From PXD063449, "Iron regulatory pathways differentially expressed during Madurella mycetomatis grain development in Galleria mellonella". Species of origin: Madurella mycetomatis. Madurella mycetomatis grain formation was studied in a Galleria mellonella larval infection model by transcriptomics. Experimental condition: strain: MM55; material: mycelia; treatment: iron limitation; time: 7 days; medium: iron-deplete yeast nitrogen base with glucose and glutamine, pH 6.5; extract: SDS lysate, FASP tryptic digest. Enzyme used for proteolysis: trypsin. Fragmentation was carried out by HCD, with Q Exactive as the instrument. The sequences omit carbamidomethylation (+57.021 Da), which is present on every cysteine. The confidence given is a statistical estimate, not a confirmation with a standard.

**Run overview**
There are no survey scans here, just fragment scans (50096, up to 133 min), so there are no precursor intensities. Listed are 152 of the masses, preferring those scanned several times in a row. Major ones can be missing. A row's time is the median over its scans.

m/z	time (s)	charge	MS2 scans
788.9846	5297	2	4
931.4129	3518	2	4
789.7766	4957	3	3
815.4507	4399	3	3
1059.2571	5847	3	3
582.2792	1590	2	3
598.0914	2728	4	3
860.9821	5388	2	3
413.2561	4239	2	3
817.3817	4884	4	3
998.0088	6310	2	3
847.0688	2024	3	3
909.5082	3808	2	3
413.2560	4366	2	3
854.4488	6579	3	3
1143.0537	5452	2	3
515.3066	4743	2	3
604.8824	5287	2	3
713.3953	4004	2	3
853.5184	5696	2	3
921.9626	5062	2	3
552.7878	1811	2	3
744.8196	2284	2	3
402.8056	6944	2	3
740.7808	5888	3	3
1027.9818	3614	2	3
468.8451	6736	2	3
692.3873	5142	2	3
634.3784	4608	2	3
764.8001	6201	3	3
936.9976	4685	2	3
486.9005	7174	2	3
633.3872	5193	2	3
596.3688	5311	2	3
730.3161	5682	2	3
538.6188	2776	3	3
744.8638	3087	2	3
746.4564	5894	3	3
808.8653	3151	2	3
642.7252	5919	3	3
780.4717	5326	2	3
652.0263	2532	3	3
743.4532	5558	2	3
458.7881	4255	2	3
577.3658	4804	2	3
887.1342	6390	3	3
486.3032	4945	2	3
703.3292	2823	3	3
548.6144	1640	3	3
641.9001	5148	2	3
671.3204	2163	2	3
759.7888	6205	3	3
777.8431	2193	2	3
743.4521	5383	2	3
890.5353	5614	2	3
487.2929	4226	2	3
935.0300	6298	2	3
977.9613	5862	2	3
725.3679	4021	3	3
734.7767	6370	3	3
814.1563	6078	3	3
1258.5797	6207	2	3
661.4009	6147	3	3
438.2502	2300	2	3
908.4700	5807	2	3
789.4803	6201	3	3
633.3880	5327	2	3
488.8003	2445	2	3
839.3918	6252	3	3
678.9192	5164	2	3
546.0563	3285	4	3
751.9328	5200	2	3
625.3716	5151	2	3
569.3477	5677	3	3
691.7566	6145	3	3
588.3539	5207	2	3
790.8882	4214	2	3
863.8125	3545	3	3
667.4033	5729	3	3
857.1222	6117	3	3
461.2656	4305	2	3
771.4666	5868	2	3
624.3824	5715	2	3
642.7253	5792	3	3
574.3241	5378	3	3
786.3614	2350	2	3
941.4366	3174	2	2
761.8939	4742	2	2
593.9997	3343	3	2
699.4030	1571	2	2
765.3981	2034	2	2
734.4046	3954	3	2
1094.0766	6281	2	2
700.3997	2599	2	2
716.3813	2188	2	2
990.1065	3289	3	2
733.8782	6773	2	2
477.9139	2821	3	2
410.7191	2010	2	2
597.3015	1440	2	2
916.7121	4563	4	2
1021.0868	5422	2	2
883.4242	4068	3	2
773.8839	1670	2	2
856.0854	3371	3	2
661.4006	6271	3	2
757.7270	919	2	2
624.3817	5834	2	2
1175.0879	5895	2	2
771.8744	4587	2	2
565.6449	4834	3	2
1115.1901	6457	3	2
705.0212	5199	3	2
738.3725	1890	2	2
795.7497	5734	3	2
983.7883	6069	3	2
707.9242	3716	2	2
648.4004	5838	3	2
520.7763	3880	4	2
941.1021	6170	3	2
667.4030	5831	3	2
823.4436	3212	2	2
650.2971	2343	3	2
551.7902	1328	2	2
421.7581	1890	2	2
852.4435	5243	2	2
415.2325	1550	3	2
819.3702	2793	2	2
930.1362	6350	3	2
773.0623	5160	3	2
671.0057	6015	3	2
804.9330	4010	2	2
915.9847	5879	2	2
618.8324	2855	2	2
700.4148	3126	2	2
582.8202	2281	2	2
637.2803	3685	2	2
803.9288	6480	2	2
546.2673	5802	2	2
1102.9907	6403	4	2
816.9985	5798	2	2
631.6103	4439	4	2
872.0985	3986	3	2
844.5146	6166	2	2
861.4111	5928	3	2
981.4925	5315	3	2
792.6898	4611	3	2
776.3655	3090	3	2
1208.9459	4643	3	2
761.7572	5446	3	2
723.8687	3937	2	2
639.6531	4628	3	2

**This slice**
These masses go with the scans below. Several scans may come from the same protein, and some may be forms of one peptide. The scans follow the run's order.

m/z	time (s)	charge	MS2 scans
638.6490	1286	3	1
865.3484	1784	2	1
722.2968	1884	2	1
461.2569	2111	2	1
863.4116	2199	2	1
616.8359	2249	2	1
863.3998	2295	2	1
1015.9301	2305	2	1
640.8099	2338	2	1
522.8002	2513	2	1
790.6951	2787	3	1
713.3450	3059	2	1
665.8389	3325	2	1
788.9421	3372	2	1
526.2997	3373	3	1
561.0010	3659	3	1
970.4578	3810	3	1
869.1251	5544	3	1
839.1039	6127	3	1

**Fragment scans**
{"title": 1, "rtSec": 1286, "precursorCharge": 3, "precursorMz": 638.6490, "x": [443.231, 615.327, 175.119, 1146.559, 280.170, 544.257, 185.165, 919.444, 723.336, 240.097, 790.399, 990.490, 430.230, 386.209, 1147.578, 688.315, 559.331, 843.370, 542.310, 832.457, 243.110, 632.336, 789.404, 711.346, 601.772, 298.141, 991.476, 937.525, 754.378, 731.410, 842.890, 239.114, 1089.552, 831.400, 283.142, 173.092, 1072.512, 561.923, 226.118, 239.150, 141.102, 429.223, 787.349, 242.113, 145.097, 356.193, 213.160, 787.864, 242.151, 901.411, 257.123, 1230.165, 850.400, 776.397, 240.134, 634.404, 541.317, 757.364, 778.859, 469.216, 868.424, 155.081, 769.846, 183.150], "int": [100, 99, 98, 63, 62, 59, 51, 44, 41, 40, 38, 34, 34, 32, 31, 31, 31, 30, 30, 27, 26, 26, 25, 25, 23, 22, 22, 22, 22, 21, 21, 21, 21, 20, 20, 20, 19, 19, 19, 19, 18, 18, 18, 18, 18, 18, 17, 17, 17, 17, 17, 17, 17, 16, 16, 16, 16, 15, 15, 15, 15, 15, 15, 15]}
Putative peptide: VLQQATADSDNPDIRDR, probability 0.99
Source protein: AP complex subunit beta (MMYC01_203282, A0A175W9I7)
Assignments: 175.119 -> y1 +R, 559.331 -> y4 +IRD, 280.170 -> y4^2, 386.209 -> y6^2 +PD, 443.231 -> y7^2 +N, 544.257 -> y9^2 +SD, 601.772 -> y10^2 +D, 723.336 -> y13^2 +ATA, 213.160 -> b2 +VL, 429.223 -> y3-17, 541.317 -> y4-18, 542.310 -> y4-17, 754.378 -> y6-17, 868.424 -> y7-17, 778.859 -> y14-17^2, 842.890 -> y15-17^2, 185.165 -> a2

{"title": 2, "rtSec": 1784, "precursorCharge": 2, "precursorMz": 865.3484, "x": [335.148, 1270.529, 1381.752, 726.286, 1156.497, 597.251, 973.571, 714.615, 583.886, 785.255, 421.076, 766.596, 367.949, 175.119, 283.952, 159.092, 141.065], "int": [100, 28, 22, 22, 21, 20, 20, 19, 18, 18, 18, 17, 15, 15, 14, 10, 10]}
Putative peptide: ANNCNSETLEFDCR, probability 0.90
Source protein: DUF7707 domain-containing protein (MMYC01_202339, A0A175WFM6)
Assignments: 175.119 -> y1 +R, 335.148 -> y2 +C, 597.251 -> y4 +FD, 726.286 -> y5 +E, 1156.497 -> y9, 1270.529 -> y10 +N

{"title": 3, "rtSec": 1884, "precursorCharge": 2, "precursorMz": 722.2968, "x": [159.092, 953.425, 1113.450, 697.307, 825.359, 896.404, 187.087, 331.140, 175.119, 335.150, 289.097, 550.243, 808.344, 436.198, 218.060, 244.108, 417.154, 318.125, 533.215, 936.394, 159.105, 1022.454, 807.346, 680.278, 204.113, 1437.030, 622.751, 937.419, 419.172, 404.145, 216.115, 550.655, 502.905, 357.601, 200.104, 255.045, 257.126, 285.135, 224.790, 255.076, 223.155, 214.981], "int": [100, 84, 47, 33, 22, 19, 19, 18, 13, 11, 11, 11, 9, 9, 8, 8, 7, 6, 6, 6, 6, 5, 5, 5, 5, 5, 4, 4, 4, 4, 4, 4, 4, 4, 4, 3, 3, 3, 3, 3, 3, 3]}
Putative peptide: SGWCGAQFNTCR, probability 0.99
Source protein: DUF7707 domain-containing protein (MMYC01_202339, A0A175WFM6)
Assignments: 175.119 -> y1 +R, 335.150 -> y2 +C, 436.198 -> y3 +T, 550.243 -> y4 +N, 697.307 -> y5 +F, 825.359 -> y6 +Q, 896.404 -> y7 +A, 953.425 -> y8 +G, 1113.450 -> y9 +C, 331.140 -> b3 +SGW, 318.125 -> y2-17, 419.172 -> y3-17, 533.215 -> y4-17, 680.278 -> y5-17, 808.344 -> y6-17, 936.394 -> y8-17, 200.104 -> internal AQ, 216.115 -> internal GW-28, 218.060 -> internal CG, 244.108 -> internal GW, 257.126 -> internal GAQ, 289.097 -> internal CGA, 417.154 -> internal CGAQ, 159.092 -> imm. W

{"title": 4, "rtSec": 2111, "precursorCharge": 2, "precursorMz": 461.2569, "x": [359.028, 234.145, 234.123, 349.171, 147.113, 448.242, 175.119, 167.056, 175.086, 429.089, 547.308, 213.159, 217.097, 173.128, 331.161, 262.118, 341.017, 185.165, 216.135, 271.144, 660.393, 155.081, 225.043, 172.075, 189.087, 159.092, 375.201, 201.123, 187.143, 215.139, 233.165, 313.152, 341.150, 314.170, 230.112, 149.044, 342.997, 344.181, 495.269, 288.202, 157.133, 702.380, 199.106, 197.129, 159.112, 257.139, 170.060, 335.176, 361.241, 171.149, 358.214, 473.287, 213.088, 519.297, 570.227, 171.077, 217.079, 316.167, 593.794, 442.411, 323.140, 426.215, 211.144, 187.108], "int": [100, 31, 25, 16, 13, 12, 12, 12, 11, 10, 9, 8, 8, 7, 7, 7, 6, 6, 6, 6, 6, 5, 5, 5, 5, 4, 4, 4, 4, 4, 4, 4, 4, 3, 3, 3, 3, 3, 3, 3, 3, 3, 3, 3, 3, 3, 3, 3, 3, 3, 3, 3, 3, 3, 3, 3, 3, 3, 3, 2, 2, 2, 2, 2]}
Putative peptide: NFLVVDSK, probability 0.99
Source protein: V-type proton ATPase subunit F (MMYC01_208011, A0A175VUS7)
Assignments: 147.113 -> y1 +K, 234.145 -> y2 +S, 349.171 -> y3 +D, 448.242 -> y4 +V, 547.308 -> y5 +V, 660.393 -> y6 +L, 262.118 -> b2 +NF, 375.201 -> b3 +L, 216.135 -> y2-18, 331.161 -> y3-18, 234.123 -> a2, 314.170 -> internal VVD

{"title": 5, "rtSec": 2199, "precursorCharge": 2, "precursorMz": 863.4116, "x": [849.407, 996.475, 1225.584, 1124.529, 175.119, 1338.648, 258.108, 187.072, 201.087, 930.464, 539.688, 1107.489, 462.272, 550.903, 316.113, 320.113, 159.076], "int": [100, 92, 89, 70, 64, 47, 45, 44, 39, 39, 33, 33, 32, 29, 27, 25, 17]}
Putative peptide: ADAELTQFSNGETSVR at M+1, probability 0.99
Source protein: Ribose-phosphate pyrophosphokinase 1 (MMYC01_203619, A0A175WBD9)
Assignments: 175.119 -> y1 +R, 462.272 -> y4 +TSV, 849.407 -> y8, 996.475 -> y9 +F, 1124.529 -> y10 +Q, 1225.584 -> y11 +T, 1338.648 -> y12 +L, 187.072 -> b2 +AD, 258.108 -> b3 +A, 159.076 -> a2, 201.087 -> internal AE, 316.113 -> internal DAE

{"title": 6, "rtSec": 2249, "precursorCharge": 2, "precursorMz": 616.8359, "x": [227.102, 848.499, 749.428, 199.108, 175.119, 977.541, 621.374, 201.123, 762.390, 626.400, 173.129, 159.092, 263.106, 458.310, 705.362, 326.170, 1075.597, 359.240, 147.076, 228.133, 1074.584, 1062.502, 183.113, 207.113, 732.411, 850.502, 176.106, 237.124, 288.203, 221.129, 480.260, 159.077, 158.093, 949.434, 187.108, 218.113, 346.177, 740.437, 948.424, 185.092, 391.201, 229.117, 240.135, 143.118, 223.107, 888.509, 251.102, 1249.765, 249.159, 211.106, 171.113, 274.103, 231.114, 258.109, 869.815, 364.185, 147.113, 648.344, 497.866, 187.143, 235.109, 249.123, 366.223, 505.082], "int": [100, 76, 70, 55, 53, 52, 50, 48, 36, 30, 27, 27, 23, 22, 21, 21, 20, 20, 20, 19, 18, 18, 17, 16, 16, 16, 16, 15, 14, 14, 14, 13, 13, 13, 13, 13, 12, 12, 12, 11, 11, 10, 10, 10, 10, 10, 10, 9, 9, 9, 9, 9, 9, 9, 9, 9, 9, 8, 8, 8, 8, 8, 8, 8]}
Putative peptide: SAPEVQYVALR, probability 0.99
Source protein: AP complex subunit beta (MMYC01_203282, A0A175W9I7)
Assignments: 175.119 -> y1 +R, 288.203 -> y2 +L, 359.240 -> y3 +A, 458.310 -> y4 +V, 621.374 -> y5 +Y, 749.428 -> y6 +Q, 848.499 -> y7 +V, 977.541 -> y8 +E, 1074.584 -> y9 +P, 159.077 -> b2 +SA, 158.093 -> y1-17, 732.411 -> y6-17, 228.133 -> a3, 326.170 -> internal PEV, 391.201 -> internal VQY, 1075.597 -> y9 iso1

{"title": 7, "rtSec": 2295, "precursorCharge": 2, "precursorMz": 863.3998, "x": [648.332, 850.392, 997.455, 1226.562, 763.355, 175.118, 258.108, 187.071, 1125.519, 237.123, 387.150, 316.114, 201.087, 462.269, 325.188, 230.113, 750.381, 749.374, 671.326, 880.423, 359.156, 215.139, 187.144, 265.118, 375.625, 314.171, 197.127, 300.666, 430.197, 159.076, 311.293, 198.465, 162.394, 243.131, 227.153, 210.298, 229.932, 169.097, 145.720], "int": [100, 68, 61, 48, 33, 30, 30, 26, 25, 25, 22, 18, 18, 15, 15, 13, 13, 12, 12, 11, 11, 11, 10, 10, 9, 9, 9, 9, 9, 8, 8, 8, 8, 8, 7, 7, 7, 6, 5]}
Putative peptide: ADAELTQFSN[Deamidated]GETSVR, probability 0.99
Source protein: Ribose-phosphate pyrophosphokinase 1 (MMYC01_203619, A0A175WBD9)
Assignments: 175.118 -> y1 +R, 462.269 -> y4 +TSV, 648.332 -> y6 +GE, 763.355 -> y7 +N[Deamidated], 850.392 -> y8 +S, 997.455 -> y9 +F, 1125.519 -> y10 +Q, 1226.562 -> y11 +T, 187.071 -> b2 +AD, 258.108 -> b3 +A, 387.150 -> b4 +E, 159.076 -> a2, 230.113 -> a3, 359.156 -> a4, 187.144 -> internal LT-28, 197.127 -> internal LT-18, 201.087 -> internal AE, 215.139 -> internal LT, 243.131 -> internal EL, 314.171 -> internal AEL, 316.114 -> internal DAE

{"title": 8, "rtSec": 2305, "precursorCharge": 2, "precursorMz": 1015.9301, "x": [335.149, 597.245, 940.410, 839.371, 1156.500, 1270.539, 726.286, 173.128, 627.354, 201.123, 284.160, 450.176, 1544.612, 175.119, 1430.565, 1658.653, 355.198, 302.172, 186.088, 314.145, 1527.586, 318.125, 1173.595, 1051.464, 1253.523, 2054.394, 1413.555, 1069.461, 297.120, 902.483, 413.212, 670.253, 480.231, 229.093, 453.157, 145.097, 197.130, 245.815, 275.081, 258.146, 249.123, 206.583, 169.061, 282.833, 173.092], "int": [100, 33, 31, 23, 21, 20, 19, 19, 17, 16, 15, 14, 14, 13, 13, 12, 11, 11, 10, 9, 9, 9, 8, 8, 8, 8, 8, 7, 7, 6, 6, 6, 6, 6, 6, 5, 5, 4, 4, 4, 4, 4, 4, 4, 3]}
Against scan 2, this peptide measures about 301.16 Da heavier. The peaks in common include scan 2's y1, y2, y4, y5, y9 and y10.
Putative peptide: SLTANNCNSETLEFDCR, probability 0.99
Source protein: DUF7707 domain-containing protein (MMYC01_202339, A0A175WFM6)
Assignments: 175.119 -> y1 +R, 335.149 -> y2 +C, 450.176 -> y3 +D, 597.245 -> y4 +F, 726.286 -> y5 +E, 839.371 -> y6 +L, 940.410 -> y7 +T, 1069.461 -> y8 +E, 1156.500 -> y9 +S, 1270.539 -> y10 +N, 1430.565 -> y11 +C, 1544.612 -> y12 +N, 1658.653 -> y13 +N, 201.123 -> b2 +SL, 302.172 -> b3 +T, 318.125 -> y2-17, 1527.586 -> y12-17, 284.160 -> b3-18, 355.198 -> b4-18, 173.128 -> a2, 145.097 -> internal TA-28, 173.092 -> internal TA, 186.088 -> internal AN, 229.093 -> internal NN, 275.081 -> internal NC

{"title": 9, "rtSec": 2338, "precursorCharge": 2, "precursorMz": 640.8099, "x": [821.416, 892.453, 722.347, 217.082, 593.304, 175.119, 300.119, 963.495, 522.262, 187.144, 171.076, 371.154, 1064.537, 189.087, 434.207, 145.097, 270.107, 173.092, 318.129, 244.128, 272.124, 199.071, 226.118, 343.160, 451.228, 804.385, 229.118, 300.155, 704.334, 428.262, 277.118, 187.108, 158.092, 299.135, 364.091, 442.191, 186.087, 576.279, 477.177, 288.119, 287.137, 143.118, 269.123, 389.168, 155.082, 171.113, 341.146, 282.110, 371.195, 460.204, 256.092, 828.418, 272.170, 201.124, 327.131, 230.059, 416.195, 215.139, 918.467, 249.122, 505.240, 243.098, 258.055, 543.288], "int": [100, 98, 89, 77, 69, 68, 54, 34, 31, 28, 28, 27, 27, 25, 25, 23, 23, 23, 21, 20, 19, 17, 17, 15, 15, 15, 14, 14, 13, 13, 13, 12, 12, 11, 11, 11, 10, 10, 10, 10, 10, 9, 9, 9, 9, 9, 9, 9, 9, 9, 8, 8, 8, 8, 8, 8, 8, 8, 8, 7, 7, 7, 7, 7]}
Putative peptide: TDTAAVEAAFER, probability 0.99
Source protein: V-type proton ATPase subunit F (MMYC01_208011, A0A175VUS7)
Assignments: 175.119 -> y1 +R, 451.228 -> y3 +FE, 522.262 -> y4 +A, 593.304 -> y5 +A, 722.347 -> y6 +E, 821.416 -> y7 +V, 892.453 -> y8 +A, 963.495 -> y9 +A, 1064.537 -> y10 +T, 217.082 -> b2 +TD, 318.129 -> b3 +T, 389.168 -> b4 +A, 460.204 -> b5 +A, 158.092 -> y1-17, 287.137 -> y2-17, 434.207 -> y3-17, 505.240 -> y4-17, 576.279 -> y5-17, 704.334 -> y6-18, 804.385 -> y7-17, 199.071 -> b2-18, 300.119 -> b3-18, 371.154 -> b4-18, 442.191 -> b5-18, 189.087 -> a2, 143.118 -> internal AV-28, 145.097 -> internal TA-28, 155.082 -> internal TA-18, 171.113 -> internal AV, 173.092 -> internal TA, 201.124 -> internal VE-28, 226.118 -> internal TAA-18, 229.118 -> internal VE, 244.128 -> internal TAA, 249.122 -> internal FE-28, 270.107 -> internal DTA-18, 272.124 -> internal EAA, 277.118 -> internal FE, 288.119 -> internal DTA, 300.155 -> internal AVE, 371.195 -> internal AAVE

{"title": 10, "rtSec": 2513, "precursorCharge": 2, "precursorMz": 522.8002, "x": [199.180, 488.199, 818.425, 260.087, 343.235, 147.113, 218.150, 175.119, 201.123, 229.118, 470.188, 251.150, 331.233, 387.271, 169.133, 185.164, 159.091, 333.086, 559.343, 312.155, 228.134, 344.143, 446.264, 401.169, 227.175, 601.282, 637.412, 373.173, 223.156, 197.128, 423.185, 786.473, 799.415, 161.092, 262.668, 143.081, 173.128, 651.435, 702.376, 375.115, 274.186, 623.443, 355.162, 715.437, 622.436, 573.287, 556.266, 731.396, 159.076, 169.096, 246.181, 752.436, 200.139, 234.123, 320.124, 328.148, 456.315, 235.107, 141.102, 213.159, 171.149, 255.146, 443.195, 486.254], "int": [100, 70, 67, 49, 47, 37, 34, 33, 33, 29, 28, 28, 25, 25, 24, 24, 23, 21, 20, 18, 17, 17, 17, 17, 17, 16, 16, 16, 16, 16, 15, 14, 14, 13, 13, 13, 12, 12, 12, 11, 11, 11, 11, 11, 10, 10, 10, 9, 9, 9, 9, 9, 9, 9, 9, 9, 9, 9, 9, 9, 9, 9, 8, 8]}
Putative peptide: LLSGDLDIAK, probability 0.98
Source protein: AP complex subunit beta (MMYC01_203282, A0A175W9I7)
Assignments: 147.113 -> y1 +K, 218.150 -> y2 +A, 331.233 -> y3 +I, 446.264 -> y4 +D, 559.343 -> y5 +L, 731.396 -> y7 +GD, 818.425 -> y8 +S, 227.175 -> b2 +LL, 486.254 -> b5 +SGD, 200.139 -> y2-18, 201.123 -> y2-17, 199.180 -> a2, 260.087 -> internal SGD, 344.143 -> internal DLD, 373.173 -> internal LSGD, 401.169 -> internal GDLD

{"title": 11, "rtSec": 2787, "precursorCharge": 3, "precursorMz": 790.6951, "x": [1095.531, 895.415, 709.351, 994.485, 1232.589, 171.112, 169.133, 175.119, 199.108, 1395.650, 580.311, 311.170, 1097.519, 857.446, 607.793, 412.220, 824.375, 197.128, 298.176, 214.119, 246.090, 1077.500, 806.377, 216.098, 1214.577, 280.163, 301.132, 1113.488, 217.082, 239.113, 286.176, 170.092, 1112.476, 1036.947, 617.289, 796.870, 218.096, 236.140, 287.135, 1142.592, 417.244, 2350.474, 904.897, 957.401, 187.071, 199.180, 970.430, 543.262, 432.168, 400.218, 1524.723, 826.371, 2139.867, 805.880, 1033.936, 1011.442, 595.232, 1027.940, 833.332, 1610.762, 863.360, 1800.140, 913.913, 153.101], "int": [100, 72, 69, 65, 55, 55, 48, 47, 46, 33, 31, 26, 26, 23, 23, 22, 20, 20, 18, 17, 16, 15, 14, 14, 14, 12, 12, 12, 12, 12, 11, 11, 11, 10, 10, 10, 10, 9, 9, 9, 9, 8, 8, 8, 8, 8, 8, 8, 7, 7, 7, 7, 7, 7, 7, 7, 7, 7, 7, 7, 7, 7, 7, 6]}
Putative peptide: TPVNMTDSQYHTVADEYLER at M+1, probability 0.99
Source protein: ferroxidase (MMYC01_202301, A0A175W8Z4)
Assignments: 175.119 -> y1 +R, 417.244 -> y3 +LE, 580.311 -> y4 +Y, 709.351 -> y5 +E, 824.375 -> y6 +D, 895.415 -> y7 +A, 994.485 -> y8 +V, 1095.531 -> y9 +T, 1232.589 -> y10 +H, 1395.650 -> y11 +Y, 805.880 -> y13^2 +SQ, 913.913 -> y15^2 +TD, 199.108 -> b2 +TP, 298.176 -> b3 +V, 412.220 -> b4 +N, 543.262 -> b5 +M, 287.135 -> y2-17, 400.218 -> y3-17, 1214.577 -> y10-18, 607.793 -> y10-18^2, 796.870 -> y13-18^2, 970.430 -> y16-18^2, 1027.940 -> y17-17^2, 280.163 -> b3-18, 957.401 -> b9-17, 171.112 -> a2, 169.133 -> internal PV-28, 187.071 -> internal AD, 197.128 -> internal PV, 214.119 -> internal VN, 216.098 -> internal SQ, 217.082 -> internal TD, 218.096 -> internal NM-28, 239.113 -> internal HT, 246.090 -> internal NM, 301.132 -> internal YH, 311.170 -> internal PVN, 806.377 -> y13^2 iso1

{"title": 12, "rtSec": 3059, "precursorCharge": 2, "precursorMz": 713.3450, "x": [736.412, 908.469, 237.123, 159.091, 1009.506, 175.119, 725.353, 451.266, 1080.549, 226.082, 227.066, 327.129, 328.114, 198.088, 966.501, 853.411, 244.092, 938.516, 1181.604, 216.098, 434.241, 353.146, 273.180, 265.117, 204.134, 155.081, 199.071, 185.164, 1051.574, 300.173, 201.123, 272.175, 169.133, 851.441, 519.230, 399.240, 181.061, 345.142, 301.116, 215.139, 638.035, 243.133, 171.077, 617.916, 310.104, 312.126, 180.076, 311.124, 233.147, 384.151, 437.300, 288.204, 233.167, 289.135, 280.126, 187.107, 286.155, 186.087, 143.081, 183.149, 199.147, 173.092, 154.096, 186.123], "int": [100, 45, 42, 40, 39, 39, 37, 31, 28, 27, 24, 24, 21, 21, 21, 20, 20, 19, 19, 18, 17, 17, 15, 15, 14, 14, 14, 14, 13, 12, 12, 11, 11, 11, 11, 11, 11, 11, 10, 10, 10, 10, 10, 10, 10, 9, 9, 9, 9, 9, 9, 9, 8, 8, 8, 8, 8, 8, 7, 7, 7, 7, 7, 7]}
Putative peptide: QDTATGDWVYLR at M+1, probability 0.99
Source protein: ferroxidase (MMYC01_202301, A0A175W8Z4)
Assignments: 175.119 -> y1 +R, 288.204 -> y2 +L, 451.266 -> y3 +Y, 736.412 -> y5 +WV, 851.441 -> y6 +D, 908.469 -> y7 +G, 1009.506 -> y8 +T, 1080.549 -> y9 +A, 1181.604 -> y10 +T, 244.092 -> b2 +QD, 345.142 -> b3 +T, 434.241 -> y3-17, 226.082 -> b2-18, 227.066 -> b2-17, 327.129 -> b3-18, 328.114 -> b3-17, 216.098 -> a2, 155.081 -> internal TA-18, 173.092 -> internal TA, 286.155 -> internal WV, 159.091 -> imm. W

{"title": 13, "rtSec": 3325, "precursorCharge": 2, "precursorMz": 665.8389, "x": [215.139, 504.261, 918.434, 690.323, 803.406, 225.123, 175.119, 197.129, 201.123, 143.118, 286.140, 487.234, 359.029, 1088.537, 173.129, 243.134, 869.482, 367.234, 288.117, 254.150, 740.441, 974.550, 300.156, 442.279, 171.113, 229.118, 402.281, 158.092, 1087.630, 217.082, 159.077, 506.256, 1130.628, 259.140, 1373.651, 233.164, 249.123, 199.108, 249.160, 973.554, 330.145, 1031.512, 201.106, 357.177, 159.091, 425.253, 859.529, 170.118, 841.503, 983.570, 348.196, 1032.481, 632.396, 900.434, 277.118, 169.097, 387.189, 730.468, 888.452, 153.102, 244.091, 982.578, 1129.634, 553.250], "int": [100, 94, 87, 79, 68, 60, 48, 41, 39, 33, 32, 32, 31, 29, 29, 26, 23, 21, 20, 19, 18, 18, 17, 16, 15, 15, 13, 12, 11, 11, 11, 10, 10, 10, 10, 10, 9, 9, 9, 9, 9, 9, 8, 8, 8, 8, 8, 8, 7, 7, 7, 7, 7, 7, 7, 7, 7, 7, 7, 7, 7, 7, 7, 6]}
Putative peptide: ELGIDLGEPMTR, probability 0.99
Source protein: ferroxidase (MMYC01_202301, A0A175W8Z4)
Assignments: 175.119 -> y1 +R, 504.261 -> y4 +PMT, 690.323 -> y6 +GE, 803.406 -> y7 +L, 918.434 -> y8 +D, 1031.512 -> y9 +I, 1088.537 -> y10 +G, 243.134 -> b2 +EL, 300.156 -> b3 +G, 158.092 -> y1-17, 259.140 -> y2-17, 487.234 -> y4-17, 900.434 -> y8-18, 225.123 -> b2-18, 215.139 -> a2, 143.118 -> internal LG-28, 171.113 -> internal LG, 201.123 -> internal ID-28, 229.118 -> internal ID, 286.140 -> internal GID

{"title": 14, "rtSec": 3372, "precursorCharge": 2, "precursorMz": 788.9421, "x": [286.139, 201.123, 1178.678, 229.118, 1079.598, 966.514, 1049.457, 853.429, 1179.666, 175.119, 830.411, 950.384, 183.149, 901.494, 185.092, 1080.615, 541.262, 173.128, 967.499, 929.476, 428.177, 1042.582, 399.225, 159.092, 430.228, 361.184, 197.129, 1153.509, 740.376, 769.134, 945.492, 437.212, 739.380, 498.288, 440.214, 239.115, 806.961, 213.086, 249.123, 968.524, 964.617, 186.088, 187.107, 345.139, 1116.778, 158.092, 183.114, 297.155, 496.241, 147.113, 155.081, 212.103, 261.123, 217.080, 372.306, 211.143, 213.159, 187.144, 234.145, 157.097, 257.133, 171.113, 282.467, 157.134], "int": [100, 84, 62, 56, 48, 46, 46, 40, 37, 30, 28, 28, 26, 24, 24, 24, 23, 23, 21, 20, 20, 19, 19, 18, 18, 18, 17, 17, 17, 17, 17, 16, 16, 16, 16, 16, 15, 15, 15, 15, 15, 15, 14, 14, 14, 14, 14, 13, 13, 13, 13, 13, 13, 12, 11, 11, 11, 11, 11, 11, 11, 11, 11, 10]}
Putative peptide: DIGIVLINQHIADR, probability 0.99
Source protein: V-type proton ATPase subunit F (MMYC01_208011, A0A175VUS7)
Assignments: 175.119 -> y1 +R, 361.184 -> y3 +AD, 739.380 -> y6 +QHI, 853.429 -> y7 +N, 966.514 -> y8 +I, 1079.598 -> y9 +L, 229.118 -> b2 +DI, 286.139 -> b3 +G, 399.225 -> b4 +I, 498.288 -> b5 +V, 158.092 -> y1-17, 201.123 -> a2, 437.212 -> internal HIAD

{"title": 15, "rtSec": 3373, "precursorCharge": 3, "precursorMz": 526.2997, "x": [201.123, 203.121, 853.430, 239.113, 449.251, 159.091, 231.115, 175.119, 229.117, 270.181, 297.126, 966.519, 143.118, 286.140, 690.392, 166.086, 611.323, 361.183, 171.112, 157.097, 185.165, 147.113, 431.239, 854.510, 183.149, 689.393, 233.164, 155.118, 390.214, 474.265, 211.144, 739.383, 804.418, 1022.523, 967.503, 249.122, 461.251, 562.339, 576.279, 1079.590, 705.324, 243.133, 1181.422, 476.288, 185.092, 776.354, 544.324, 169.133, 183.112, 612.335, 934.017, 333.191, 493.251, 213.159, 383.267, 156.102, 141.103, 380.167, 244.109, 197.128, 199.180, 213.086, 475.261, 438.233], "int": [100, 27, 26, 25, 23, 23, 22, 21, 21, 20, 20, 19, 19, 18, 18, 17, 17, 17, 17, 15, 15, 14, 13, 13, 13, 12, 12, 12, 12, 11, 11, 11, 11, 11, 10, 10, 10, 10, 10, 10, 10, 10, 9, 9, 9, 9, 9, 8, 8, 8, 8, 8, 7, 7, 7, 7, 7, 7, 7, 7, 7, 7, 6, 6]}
Same neutral mass as scan 14, in a different charge state and at about the same time. Recurring here: scan 14's b2, b3, y1, y3, y6, y7, y8 and y9.
Putative peptide: DIGIVLINQHIADR, probability 0.99
Source protein: V-type proton ATPase subunit F (MMYC01_208011, A0A175VUS7)
Assignments: 175.119 -> y1 +R, 361.183 -> y3 +AD, 474.265 -> y4 +I, 611.323 -> y5 +H, 739.383 -> y6 +Q, 853.430 -> y7 +N, 966.519 -> y8 +I, 1079.590 -> y9 +L, 229.117 -> b2 +DI, 286.140 -> b3 +G, 201.123 -> a2, 270.181 -> internal GIV, 380.167 -> internal NQH, 383.267 -> internal IGIV, 493.251 -> internal INQH
Looks chimeric with: HTPLIQLAEDAGWK, 3+, precursor 526.95. Ions: 147.113 -> y1, 239.113 -> b2, 333.191 -> y2, 390.214 -> y3, 449.251 -> b4, 461.251 -> y4, 576.279 -> y5, 690.392 -> b6, 705.324 -> y6, 776.354 -> y7

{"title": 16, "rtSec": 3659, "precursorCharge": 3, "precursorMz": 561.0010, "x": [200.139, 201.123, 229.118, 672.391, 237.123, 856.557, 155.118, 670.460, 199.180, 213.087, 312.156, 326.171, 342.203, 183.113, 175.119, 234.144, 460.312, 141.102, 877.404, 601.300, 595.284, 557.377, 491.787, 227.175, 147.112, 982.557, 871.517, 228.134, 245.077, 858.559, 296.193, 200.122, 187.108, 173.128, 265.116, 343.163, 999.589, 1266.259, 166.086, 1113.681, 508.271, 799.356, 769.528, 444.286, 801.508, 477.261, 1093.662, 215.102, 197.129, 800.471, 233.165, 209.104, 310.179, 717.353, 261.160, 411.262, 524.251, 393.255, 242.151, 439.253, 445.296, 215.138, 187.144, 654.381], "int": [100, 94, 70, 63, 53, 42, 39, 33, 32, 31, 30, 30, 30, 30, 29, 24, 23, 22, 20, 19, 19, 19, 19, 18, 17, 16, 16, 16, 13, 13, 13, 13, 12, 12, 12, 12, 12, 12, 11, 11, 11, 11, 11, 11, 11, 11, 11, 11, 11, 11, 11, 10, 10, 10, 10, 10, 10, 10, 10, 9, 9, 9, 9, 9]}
Putative peptide: NIDLLLQAKPDILSK, probability 0.99
Source protein: AP complex subunit beta (MMYC01_203282, A0A175W9I7)
Assignments: 147.112 -> y1 +K, 234.144 -> y2 +S, 460.312 -> y4 +IL, 672.391 -> y6 +PD, 871.517 -> y8 +AK, 999.589 -> y9 +Q, 228.134 -> b2 +NI, 343.163 -> b3 +D, 654.381 -> y6-18, 982.557 -> y9-17, 200.139 -> a2, 326.171 -> internal PDI, 342.203 -> internal IDL, 439.253 -> internal PDIL

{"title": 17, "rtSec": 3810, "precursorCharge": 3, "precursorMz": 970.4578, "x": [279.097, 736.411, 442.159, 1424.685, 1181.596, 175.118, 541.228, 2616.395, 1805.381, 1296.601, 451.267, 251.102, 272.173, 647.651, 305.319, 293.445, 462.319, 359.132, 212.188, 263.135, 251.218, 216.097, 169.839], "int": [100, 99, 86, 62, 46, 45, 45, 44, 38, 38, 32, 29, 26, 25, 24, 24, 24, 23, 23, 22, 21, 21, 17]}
Putative peptide: YDYVIVGDSQSEKQDTATGDWVYLR at M+1, probability 0.85 / something unlisted, probability 0.15
Source protein: ferroxidase (MMYC01_202301, A0A175W8Z4)
Assignments: 175.118 -> y1 +R, 451.267 -> y3 +YL, 736.411 -> y5 +WV, 1181.596 -> y10, 1424.685 -> y12 +QD, 279.097 -> b2 +YD, 442.159 -> b3 +Y, 541.228 -> b4 +V, 251.102 -> a2, 216.097 -> internal SQ, 359.132 -> internal GDW

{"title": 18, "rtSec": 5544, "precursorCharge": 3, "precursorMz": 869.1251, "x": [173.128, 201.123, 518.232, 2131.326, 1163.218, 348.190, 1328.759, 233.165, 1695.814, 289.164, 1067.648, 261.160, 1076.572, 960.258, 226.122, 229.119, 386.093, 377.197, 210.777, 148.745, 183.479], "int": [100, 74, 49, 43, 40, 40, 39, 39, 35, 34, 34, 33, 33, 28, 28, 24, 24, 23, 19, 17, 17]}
Putative peptide: unassigned

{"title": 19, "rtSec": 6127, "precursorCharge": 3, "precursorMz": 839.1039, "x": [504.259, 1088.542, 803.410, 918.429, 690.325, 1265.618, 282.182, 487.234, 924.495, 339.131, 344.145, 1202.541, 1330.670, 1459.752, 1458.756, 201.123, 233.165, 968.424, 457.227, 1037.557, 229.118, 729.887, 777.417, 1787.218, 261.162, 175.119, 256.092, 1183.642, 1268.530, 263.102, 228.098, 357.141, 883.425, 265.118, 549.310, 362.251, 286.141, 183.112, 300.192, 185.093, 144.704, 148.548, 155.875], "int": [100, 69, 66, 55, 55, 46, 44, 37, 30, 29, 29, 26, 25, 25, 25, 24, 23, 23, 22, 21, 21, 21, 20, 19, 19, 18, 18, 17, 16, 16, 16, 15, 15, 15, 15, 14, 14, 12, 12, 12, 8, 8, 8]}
Compared with scan 13, this peptide measures about 1184.63 Da heavier. The peaks in common include scan 13's y1, y4, y6, y7, y8 and y10.
Putative peptide: DGTTLDDLLIKELGIDLGEPMTR, probability 0.90
Source protein: ferroxidase (MMYC01_202301, A0A175W8Z4)
Assignments: 175.119 -> y1 +R, 504.259 -> y4 +PMT, 690.325 -> y6 +GE, 803.410 -> y7 +L, 918.429 -> y8 +D, 1088.542 -> y10 +GI, 1330.670 -> y12 +EL, 1458.756 -> y13 +K, 729.887 -> y13^2, 487.234 -> y4-17, 777.417 -> y14-18^2, 256.092 -> b3-18, 357.141 -> b4-18, 201.123 -> internal LD-28, 229.118 -> internal LD, 286.141 -> internal GID, 344.145 -> internal LDD, 457.227 -> internal LDDL, 1459.752 -> y13 iso1

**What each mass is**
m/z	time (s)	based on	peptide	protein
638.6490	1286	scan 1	VLQQATADSDNPDIRDR	AP complex subunit beta (A0A175W9I7)
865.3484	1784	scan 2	ANNCNSETLEFDCR	DUF7707 domain-containing protein (A0A175WFM6)
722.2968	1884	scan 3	SGWCGAQFNTCR	DUF7707 domain-containing protein (A0A175WFM6)
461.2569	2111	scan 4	NFLVVDSK	V-type proton ATPase subunit F (A0A175VUS7)
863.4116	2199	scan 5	ADAELTQFSNGETSVR at M+1	Ribose-phosphate pyrophosphokinase 1 (A0A175WBD9)
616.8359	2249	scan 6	SAPEVQYVALR	AP complex subunit beta (A0A175W9I7)
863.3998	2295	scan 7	ADAELTQFSN[Deamidated]GETSVR	Ribose-phosphate pyrophosphokinase 1 (A0A175WBD9)
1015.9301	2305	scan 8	SLTANNCNSETLEFDCR	DUF7707 domain-containing protein (A0A175WFM6)
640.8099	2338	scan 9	TDTAAVEAAFER	V-type proton ATPase subunit F (A0A175VUS7)
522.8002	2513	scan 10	LLSGDLDIAK	AP complex subunit beta (A0A175W9I7)
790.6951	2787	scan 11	TPVNMTDSQYHTVADEYLER at M+1	ferroxidase (A0A175W8Z4)
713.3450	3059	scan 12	QDTATGDWVYLR at M+1	ferroxidase (A0A175W8Z4)
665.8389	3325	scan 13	ELGIDLGEPMTR	ferroxidase (A0A175W8Z4)
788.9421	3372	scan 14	DIGIVLINQHIADR	V-type proton ATPase subunit F (A0A175VUS7)
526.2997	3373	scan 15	DIGIVLINQHIADR	V-type proton ATPase subunit F (A0A175VUS7)
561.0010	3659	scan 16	NIDLLLQAKPDILSK	AP complex subunit beta (A0A175W9I7)
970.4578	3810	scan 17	YDYVIVGDSQSEKQDTATGDWVYLR at M+1	ferroxidase (A0A175W8Z4)
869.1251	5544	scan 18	unassigned	-
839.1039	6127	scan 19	DGTTLDDLLIKELGIDLGEPMTR	ferroxidase (A0A175W8Z4)

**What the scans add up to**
- Scans 1, 6, 10 and 16: 4 peptides of AP complex subunit beta (MMYC01_203282, A0A175W9I7). These scans cover residues 297-322, 508-524 and 531-540 of its 754 residues.
- Scans 2, 3 and 8: 3 peptides of DUF7707 domain-containing protein (MMYC01_202339, A0A175WFM6). These scans cover residues 35-46 and 52-68 of its 191 residues.
- Scans 4, 9, 14 and 15: 3 peptides of V-type proton ATPase subunit F (MMYC01_208011, A0A175VUS7). These scans cover residues 37-56 and 63-76 of its 118 residues.
- Scans 11, 12, 13, 17 and 19: 5 peptides of ferroxidase (MMYC01_202301, A0A175W8Z4). These scans cover residues 79-98 and 156-203 of its 206 residues.